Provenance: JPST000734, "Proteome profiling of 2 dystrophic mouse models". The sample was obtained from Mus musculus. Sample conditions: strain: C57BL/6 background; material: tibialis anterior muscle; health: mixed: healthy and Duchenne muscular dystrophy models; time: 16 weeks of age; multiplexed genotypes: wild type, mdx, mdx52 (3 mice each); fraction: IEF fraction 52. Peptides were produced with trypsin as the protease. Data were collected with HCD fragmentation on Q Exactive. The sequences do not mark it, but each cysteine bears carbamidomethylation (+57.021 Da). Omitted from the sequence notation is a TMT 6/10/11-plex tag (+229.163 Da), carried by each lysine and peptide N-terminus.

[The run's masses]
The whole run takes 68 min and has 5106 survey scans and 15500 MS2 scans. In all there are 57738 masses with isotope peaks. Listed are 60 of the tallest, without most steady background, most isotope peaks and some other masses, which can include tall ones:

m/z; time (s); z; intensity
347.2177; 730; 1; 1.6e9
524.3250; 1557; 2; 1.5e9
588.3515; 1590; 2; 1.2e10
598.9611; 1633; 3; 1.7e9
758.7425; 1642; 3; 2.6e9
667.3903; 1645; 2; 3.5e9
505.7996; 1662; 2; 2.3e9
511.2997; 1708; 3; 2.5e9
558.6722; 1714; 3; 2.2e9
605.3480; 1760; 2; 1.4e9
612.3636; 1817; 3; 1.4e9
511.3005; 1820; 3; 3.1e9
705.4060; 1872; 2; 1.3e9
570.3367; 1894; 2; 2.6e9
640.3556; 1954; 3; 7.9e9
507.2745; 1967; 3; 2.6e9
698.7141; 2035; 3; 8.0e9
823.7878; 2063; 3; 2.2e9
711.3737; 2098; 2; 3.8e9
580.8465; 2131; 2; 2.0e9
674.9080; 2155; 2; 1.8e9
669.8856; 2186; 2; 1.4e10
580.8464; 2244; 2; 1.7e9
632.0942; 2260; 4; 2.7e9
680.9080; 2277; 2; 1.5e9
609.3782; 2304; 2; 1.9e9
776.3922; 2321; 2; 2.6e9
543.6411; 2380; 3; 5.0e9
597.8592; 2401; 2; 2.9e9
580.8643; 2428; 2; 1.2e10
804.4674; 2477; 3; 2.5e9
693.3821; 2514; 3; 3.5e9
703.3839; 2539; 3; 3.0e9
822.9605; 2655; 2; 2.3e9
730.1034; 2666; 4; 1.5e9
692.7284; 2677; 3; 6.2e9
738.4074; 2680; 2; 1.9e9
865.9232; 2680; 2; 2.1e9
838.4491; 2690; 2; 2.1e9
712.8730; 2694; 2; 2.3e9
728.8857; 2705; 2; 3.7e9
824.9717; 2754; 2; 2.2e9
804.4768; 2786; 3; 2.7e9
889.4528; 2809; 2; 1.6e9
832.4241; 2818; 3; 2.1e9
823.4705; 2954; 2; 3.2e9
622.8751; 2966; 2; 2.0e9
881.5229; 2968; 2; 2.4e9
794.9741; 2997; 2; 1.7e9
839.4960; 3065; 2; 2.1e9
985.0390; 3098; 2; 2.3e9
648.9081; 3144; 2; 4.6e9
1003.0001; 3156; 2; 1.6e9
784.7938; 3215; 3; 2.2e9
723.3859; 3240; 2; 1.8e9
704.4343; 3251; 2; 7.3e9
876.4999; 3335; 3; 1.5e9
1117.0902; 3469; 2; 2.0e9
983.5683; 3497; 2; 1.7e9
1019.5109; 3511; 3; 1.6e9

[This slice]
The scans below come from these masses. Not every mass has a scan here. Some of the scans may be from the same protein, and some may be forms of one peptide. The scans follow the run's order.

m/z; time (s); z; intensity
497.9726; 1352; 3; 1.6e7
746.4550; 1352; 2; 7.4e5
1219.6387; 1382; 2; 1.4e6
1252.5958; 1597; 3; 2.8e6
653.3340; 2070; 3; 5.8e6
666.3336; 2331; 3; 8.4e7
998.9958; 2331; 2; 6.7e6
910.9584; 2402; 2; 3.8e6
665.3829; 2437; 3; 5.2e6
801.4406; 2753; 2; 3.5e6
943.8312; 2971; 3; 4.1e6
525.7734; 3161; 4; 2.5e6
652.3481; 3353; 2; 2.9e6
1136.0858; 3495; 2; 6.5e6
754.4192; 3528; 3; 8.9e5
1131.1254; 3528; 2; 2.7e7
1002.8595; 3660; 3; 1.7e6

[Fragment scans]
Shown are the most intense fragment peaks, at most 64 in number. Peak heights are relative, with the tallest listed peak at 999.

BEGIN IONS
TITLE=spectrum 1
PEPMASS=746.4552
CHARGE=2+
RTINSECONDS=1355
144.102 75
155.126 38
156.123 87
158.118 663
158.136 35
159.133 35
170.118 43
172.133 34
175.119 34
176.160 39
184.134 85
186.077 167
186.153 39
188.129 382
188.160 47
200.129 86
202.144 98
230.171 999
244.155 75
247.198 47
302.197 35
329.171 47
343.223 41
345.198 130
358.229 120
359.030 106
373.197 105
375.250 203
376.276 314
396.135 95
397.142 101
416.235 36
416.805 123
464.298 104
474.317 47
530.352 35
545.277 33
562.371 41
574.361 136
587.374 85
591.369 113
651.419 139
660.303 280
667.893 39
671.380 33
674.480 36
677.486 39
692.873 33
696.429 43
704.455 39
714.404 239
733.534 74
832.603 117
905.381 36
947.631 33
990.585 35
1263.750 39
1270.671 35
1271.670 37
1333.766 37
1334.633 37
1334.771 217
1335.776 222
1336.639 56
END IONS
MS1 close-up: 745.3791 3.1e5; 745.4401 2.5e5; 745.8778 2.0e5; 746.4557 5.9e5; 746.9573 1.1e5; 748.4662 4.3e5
Annotation:
376.276  y1
733.534  y2
832.603  y3
947.631  y4
474.317  y4^2
574.361  y6^2
345.198  b1
416.235  b2
545.277  b3
660.303  b4
230.171  whole tag
Leading candidate: DAEDVKK, 98%

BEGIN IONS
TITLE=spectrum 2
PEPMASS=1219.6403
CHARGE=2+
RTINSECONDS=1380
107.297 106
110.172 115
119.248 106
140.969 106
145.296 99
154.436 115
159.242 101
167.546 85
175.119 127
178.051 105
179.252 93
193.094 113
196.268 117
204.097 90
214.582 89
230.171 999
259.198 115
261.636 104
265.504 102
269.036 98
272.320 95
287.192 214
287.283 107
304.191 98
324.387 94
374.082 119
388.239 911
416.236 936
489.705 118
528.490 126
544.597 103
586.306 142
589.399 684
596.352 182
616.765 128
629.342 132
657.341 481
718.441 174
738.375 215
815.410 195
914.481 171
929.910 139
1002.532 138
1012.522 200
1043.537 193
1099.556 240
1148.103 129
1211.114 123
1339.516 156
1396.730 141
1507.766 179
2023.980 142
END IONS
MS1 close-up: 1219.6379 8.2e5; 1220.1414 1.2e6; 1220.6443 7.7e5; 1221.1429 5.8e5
Annotation:
175.119  y1
589.399  y3
718.441  y4
1396.730  y12
287.192  b1
416.236  b2
586.306  b4
657.341  b5
815.410  b7
914.481  b8
1099.556  b10
1507.766  y13-NH3
259.198  a1
388.239  a2
629.342  a5
230.171  whole tag
Leading candidate: GEP[Oxidation]GATGVQGPP[Oxidation]GPAGEEGKR, 65% / none of these, 35%

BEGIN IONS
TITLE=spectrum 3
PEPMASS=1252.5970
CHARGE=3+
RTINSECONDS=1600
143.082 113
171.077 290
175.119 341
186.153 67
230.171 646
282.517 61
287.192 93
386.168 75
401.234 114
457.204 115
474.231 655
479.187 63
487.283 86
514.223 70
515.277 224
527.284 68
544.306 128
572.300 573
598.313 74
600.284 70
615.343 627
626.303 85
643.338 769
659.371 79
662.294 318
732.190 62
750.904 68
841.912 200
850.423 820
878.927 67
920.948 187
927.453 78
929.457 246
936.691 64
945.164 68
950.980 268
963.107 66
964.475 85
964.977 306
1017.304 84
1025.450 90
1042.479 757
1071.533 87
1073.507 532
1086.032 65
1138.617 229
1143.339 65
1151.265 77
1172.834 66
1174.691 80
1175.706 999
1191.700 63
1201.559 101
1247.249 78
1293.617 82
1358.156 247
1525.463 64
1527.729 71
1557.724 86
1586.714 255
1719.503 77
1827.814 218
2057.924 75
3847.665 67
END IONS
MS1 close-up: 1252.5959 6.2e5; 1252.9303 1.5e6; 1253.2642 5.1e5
Annotation:
175.119  y1
474.231  y4
662.294  y6
1073.507  y10
1201.559  y12
1586.714  y16
1827.814  y19
1293.617  y25^2
287.192  b1
401.234  b2
515.277  b3
572.300  b4
643.338  b5
927.453  b8
1042.479  b9
850.423  b14^2
929.457  b16^2
964.977  b17^2
457.204  y4-NH3
626.303  b5-NH3
1025.450  b9-NH3
841.912  b14-NH3^2
920.948  b16-NH3^2
487.283  a3
544.306  a4
615.343  a5
143.082  P[Oxidation]G-CO internal
171.077  P[Oxidation]G internal
386.168  P[Oxidation]GSQ internal
514.223  P[Oxidation]GSQGA internal
600.284  P[Oxidation]GLQGM internal
230.171  whole tag
Leading candidate: GNNGAP[Oxidation]GNDGAKGDTGAP[Oxidation]GAP[Oxidation]GSQGAP[Oxidation]GLQGMP[Oxidation]GER, 40% / none of these, 60%

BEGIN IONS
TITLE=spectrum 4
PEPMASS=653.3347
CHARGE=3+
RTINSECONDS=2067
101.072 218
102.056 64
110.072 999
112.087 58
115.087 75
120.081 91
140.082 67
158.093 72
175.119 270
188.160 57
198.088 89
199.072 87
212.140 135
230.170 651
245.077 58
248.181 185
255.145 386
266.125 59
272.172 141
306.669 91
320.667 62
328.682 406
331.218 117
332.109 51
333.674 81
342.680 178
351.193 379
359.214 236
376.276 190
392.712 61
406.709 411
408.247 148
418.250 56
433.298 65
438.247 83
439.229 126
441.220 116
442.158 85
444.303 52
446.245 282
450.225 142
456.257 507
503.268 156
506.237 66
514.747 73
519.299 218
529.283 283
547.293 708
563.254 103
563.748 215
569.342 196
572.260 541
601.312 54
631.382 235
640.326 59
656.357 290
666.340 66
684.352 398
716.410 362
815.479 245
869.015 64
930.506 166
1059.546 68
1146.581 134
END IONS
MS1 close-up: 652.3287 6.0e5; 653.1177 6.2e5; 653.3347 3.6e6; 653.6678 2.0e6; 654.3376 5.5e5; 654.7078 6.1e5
Annotation:
175.119  y1
272.172  y2
456.257  y4
569.342  y5
716.410  y6
815.479  y7
408.247  y7^2
930.506  y8
1059.546  y9
1146.581  y10
359.214  b1
446.245  b2
547.293  b3
684.352  b4
342.680  b4^2
406.709  b5^2
450.225  b6^2
514.747  b7^2
572.260  b8^2
158.093  y1-NH3
255.145  y2-NH3
438.247  y4-H2O
439.229  y4-NH3
529.283  b3-H2O
666.340  b4-H2O
333.674  b4-H2O^2
441.220  b6-H2O^2
506.237  b7-NH3^2
563.254  b8-H2O^2
563.748  b8-NH3^2
331.218  a1
418.250  a2
519.299  a3
656.357  a4
245.077  ED internal
266.125  HQ internal
332.109  SED internal
101.072  immonium Q
102.056  immonium E
110.072  immonium H
112.087  immonium R-NH3
120.081  immonium F
230.170  whole tag
Leading candidate: ESTHQSEDVFLPSPR, 99%

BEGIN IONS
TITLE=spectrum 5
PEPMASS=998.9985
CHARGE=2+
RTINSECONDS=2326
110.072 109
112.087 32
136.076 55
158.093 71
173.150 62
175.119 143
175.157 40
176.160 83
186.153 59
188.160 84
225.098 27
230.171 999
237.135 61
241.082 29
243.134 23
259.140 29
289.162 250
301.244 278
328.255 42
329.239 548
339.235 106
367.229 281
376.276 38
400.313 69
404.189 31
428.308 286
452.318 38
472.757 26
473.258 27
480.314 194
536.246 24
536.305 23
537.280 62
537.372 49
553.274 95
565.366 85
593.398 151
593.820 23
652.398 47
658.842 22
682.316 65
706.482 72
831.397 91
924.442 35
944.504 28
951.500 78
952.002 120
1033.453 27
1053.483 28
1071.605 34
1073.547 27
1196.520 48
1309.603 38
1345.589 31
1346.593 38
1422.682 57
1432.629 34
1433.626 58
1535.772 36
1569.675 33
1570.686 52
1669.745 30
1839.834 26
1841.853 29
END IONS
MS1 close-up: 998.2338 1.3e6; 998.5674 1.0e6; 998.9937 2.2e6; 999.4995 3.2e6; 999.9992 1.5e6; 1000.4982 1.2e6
Annotation:
175.119  y1
553.274  y4
682.316  y5
924.442  y7
1053.483  y8
1345.589  y10
1432.629  y11
1569.675  y12
329.239  b1
428.308  b2
565.366  b3
652.398  b4
944.504  b6
1073.547  b7
537.280  b7^2
593.820  b8^2
158.093  y1-NH3
259.140  y2-NH3
536.246  y4-NH3
301.244  a1
400.313  a2
537.372  a3
110.072  immonium H
112.087  immonium R-NH3
136.076  immonium Y
230.171  whole tag
1346.593  y10+i
1433.626  y11+i
1570.686  y12+i
Leading candidate: VVHSYEELEENYTR, 99%

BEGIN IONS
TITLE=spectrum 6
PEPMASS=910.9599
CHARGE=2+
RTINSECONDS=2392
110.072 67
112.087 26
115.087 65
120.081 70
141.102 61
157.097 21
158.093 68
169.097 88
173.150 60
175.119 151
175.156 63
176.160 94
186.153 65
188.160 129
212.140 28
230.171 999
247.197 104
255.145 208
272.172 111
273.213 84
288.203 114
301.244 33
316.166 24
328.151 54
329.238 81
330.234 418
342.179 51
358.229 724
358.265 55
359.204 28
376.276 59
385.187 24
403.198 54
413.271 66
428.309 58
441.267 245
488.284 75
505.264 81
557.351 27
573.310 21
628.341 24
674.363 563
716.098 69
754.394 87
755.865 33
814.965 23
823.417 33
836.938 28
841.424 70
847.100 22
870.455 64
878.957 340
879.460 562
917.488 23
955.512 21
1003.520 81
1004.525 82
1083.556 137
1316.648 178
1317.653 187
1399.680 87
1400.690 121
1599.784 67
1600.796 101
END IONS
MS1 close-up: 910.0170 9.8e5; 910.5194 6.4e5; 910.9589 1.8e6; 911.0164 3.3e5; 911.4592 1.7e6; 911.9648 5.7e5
Annotation:
175.119  y1
272.172  y2
359.204  y3
674.363  y6
1003.520  y9
1316.648  y12
358.229  b1
505.264  b2
158.093  y1-NH3
255.145  y2-NH3
342.179  y3-NH3
1399.680  y13-CH4SO
441.267  b2-CH4SO
754.394  b5-CH4SO
841.424  b6-CH4SO
1083.556  b8-CH4SO
330.234  a1
878.957  parent-CH4SO^2
316.166  PAF internal
403.198  PAFS internal
112.087  immonium R-NH3
120.081  immonium F
230.171  whole tag
879.460  parent-CH4SO^2+i
1004.525  y9+i
1317.653  y12+i
1400.690  y13-CH4SO+i
Leading candidate: QM[Oxidation]PSESLEPAFSPR, 99%

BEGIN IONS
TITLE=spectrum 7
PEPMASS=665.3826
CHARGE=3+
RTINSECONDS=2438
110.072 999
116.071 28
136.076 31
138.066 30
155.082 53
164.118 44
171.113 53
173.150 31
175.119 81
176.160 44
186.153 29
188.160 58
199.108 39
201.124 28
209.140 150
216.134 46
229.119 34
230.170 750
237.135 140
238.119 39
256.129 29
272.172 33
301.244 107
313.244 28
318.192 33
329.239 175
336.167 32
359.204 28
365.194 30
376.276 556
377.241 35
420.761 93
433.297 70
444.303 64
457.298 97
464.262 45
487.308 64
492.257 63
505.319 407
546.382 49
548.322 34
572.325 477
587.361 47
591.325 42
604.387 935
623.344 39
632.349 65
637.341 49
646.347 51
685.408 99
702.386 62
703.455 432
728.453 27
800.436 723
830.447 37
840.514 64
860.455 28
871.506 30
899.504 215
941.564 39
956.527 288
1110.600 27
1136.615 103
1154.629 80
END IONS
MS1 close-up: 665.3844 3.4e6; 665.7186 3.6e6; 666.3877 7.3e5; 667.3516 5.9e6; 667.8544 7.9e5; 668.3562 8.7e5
Annotation:
376.276  y1
505.319  y2
604.387  y3
703.455  y4
840.514  y5
420.761  y5^2
941.564  y6
548.322  y8^2
329.239  b1
457.298  b2
572.325  b3
685.408  b4
800.436  b5
899.504  b6
956.527  b7
1154.629  b9
646.347  b10^2
487.308  y2-H2O
587.361  y3-NH3
1136.615  b9-H2O
637.341  b10-H2O^2
301.244  a1
871.506  a6
155.082  GP internal
171.113  PT-CO internal
199.108  PT internal
201.124  DI-CO internal
209.140  HV-CO internal
229.119  DI internal
237.135  HV internal
238.119  GPT-H2O internal
256.129  GPT internal
336.167  PTH internal
110.072  immonium H
230.170  whole tag
Leading candidate: VQDIDVGPTHVVEK, 99%

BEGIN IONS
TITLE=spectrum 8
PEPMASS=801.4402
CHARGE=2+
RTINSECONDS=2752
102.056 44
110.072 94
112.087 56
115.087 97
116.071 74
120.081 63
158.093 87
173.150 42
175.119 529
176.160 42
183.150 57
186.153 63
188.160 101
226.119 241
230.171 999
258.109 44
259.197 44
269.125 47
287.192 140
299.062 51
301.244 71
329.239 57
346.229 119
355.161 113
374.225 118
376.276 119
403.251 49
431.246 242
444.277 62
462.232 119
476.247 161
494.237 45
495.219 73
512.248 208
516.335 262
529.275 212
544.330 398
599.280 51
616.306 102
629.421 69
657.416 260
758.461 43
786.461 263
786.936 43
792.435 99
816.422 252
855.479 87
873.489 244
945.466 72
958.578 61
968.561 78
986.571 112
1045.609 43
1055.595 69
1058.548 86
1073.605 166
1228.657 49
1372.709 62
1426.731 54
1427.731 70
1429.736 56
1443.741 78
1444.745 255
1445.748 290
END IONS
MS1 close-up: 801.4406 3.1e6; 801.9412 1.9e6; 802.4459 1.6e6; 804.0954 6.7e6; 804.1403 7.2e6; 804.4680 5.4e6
Annotation:
175.119  y1
529.275  y4
616.306  y5
816.422  y7
945.466  y8
1058.548  y9
1228.657  y11
287.192  b1
374.225  b2
431.246  b3
544.330  b4
657.416  b5
786.461  b6
873.489  b7
986.571  b8
1073.605  b9
158.093  y1-NH3
512.248  y4-NH3
599.280  y5-NH3
855.479  b7-H2O
968.561  b8-H2O
1055.595  b9-H2O
259.197  a1
346.229  a2
403.251  a3
516.335  a4
629.421  a5
758.461  a6
958.578  a8
1045.609  a9
792.435  parent-H2O^2
226.119  PQ internal
258.109  QE internal
355.161  PQE internal
102.056  immonium E
112.087  immonium R-NH3
230.171  whole tag
Leading candidate: GSGLLESLSPQER, 99%

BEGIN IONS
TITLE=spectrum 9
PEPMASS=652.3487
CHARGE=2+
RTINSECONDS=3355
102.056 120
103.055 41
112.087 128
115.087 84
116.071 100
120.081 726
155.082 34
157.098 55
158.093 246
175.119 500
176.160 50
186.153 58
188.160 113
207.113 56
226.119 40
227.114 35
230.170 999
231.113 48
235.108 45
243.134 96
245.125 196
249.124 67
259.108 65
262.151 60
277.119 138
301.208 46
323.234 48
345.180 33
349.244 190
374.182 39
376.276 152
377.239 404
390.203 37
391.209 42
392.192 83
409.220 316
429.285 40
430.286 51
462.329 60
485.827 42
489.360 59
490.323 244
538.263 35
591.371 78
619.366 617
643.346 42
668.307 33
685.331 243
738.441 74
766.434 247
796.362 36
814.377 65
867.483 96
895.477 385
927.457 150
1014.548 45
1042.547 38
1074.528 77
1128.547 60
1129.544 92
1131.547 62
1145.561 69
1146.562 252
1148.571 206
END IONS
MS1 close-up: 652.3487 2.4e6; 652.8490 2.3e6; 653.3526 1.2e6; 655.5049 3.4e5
Annotation:
175.119  y1
262.151  y2
409.220  y3
538.263  y4
685.331  y5
814.377  y6
927.457  y7
377.239  b1
490.323  b2
619.366  b3
766.434  b4
895.477  b5
1042.547  b6
158.093  y1-NH3
245.125  y2-NH3
391.209  y3-H2O
392.192  y3-NH3
668.307  y5-NH3
796.362  y6-H2O
349.244  a1
462.329  a2
591.371  a3
738.441  a4
867.483  a5
1014.548  a6
643.346  parent-H2O^2
207.113  FS-CO internal
235.108  FS internal
243.134  LE internal
249.124  EF-CO internal
259.108  EF-H2O internal
277.119  EF internal
390.203  LEF internal
102.056  immonium E
112.087  immonium R-NH3
120.081  immonium F
230.170  whole tag
Leading candidate: FLEFEFSR, 99%

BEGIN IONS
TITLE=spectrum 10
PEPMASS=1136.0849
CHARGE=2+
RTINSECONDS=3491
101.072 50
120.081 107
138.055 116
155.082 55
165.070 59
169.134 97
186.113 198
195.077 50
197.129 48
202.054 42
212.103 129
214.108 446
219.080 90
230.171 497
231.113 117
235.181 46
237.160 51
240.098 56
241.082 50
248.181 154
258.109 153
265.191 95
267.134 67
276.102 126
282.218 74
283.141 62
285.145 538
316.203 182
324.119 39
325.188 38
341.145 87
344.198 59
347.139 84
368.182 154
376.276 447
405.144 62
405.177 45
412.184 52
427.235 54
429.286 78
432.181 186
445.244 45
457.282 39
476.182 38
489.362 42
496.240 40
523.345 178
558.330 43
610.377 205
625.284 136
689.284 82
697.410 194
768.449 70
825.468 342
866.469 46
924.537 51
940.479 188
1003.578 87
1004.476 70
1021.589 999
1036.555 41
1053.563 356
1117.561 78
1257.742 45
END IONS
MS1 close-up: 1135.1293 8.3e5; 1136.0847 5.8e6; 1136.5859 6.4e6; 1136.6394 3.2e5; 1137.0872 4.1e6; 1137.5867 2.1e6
Annotation: -
Leading candidate: unidentified

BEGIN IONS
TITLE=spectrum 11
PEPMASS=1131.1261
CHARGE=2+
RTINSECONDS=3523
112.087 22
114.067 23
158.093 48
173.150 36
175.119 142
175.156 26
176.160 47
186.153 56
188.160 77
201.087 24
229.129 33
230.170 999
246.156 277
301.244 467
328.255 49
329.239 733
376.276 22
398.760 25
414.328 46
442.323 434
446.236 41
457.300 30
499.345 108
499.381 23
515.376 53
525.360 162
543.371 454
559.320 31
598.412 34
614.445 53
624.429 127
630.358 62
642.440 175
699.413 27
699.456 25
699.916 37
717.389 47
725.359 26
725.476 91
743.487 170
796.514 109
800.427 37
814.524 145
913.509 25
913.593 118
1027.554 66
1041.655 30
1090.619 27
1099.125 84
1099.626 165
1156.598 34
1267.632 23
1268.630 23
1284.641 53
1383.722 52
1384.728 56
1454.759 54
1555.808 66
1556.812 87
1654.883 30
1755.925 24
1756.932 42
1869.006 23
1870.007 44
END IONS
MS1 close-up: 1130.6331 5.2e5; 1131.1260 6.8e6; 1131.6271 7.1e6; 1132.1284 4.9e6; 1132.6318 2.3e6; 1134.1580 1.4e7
Annotation:
175.119  y1
246.156  y2
446.236  y4
559.320  y5
630.358  y6
717.389  y7
329.239  b1
442.323  b2
543.371  b3
642.440  b4
743.487  b5
814.524  b6
913.593  b7
1041.655  b8
158.093  y1-NH3
229.129  y2-NH3
800.427  y8-CH4SO
913.509  y9-CH4SO
1027.554  y10-CH4SO
1156.598  y11-CH4SO
1383.722  y13-CH4SO
1454.759  y14-CH4SO
1555.808  y15-CH4SO
1654.883  y16-CH4SO
1755.925  y17-CH4SO
1869.006  y18-CH4SO
525.360  b3-H2O
624.429  b4-H2O
725.476  b5-H2O
796.514  b6-H2O
1870.007  b16-NH3
301.244  a1
414.328  a2
515.376  a3
614.445  a4
1099.125  parent-CH4SO^2
201.087  AE internal
112.087  immonium R-NH3
230.170  whole tag
1099.626  parent-CH4SO^2+i
1384.728  y13-CH4SO+i
1556.812  y15-CH4SO+i
1756.932  y17-CH4SO+i
Leading candidate: VLTVTAVQENLM[Oxidation]SALAEAR, 99%

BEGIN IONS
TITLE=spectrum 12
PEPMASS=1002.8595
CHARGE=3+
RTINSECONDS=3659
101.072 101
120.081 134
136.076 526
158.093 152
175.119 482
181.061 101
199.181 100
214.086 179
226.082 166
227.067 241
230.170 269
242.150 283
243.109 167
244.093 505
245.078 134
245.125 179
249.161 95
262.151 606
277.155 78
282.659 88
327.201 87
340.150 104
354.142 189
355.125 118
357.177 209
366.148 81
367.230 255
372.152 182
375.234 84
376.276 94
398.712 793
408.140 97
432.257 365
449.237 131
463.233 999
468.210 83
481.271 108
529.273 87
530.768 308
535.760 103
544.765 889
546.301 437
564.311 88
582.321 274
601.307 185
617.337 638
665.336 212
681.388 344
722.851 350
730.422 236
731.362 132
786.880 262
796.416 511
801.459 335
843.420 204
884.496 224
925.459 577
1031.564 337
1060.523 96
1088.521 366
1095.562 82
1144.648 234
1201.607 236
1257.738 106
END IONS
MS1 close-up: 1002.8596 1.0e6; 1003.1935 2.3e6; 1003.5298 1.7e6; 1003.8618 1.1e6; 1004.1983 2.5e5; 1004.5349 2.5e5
Annotation:
175.119  y1
262.151  y2
375.234  y3
432.257  y4
546.301  y5
617.337  y6
730.422  y7
801.459  y8
1095.562  y10
367.230  b1
481.271  b3
582.321  b4
681.388  b5
796.416  b6
398.712  b6^2
925.459  b7
463.233  b7^2
1088.521  b8
544.765  b8^2
1201.607  b9
601.307  b9^2
665.336  b10^2
722.851  b11^2
786.880  b12^2
843.420  b13^2
158.093  y1-NH3
245.125  y2-NH3
529.273  y5-NH3
884.496  y9-CH4SO
1031.564  y10-CH4SO
1144.648  y11-CH4SO
1257.738  y12-CH4SO
564.311  b4-H2O
282.659  b4-H2O^2
535.760  b8-H2O^2
1060.523  a8
227.067  DE-H2O internal
242.150  LQ internal
243.109  ANG internal
244.093  QD internal
245.078  DE internal
249.161  YL-CO internal
277.155  YL internal
357.177  LQD internal
366.148  FM[Oxidation]A internal
372.152  QDQ internal
408.140  DEY internal
101.072  immonium Q
120.081  immonium F
136.076  immonium Y
230.170  whole tag
Leading candidate: HGGTVDEYLQDQLIIFM[Oxidation]ALANGISR, 99%

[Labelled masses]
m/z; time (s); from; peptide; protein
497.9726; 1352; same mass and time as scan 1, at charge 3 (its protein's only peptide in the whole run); DAEDVKK; Pkn1 (or a close relative) (rests on one peptide)
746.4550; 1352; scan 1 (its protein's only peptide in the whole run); DAEDVKK; Pkn1 (or a close relative) (rests on one peptide)
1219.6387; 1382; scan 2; GEP[Oxidation]GATGVQGPP[Oxidation]GPAGEEGKR (uncertain); Col1a1, if the peptide is right
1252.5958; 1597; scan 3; GNNGAP[Oxidation]GNDGAKGDTGAP[Oxidation]GAP[Oxidation]GSQGAP[Oxidation]GLQGMP[Oxidation]GER (only a guess); Col1a1, if the peptide is right
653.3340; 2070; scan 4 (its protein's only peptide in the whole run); ESTHQSEDVFLPSPR; Arhgap5 (rests on one peptide)
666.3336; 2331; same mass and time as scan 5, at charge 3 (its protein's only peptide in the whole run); VVHSYEELEENYTR; Pc (rests on one peptide)
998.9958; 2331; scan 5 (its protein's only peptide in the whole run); VVHSYEELEENYTR; Pc (rests on one peptide)
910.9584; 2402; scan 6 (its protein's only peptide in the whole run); QM[Oxidation]PSESLEPAFSPR; Abraxas2 (rests on one peptide)
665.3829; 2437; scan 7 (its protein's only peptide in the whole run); VQDIDVGPTHVVEK; Vps13d (rests on one peptide)
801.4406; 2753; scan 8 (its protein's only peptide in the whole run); GSGLLESLSPQER; Arhgef15 (rests on one peptide)
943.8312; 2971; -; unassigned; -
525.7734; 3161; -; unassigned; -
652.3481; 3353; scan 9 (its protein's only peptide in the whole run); FLEFEFSR; Cd109 (rests on one peptide)
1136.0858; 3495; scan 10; unassigned; -
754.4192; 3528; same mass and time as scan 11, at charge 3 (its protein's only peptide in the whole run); VLTVTAVQENLM[Oxidation]SALAEAR; Gart (rests on one peptide)
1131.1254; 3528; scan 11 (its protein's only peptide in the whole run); VLTVTAVQENLM[Oxidation]SALAEAR; Gart (rests on one peptide)
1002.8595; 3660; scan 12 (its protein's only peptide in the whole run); HGGTVDEYLQDQLIIFM[Oxidation]ALANGISR; RtcA (rests on one peptide)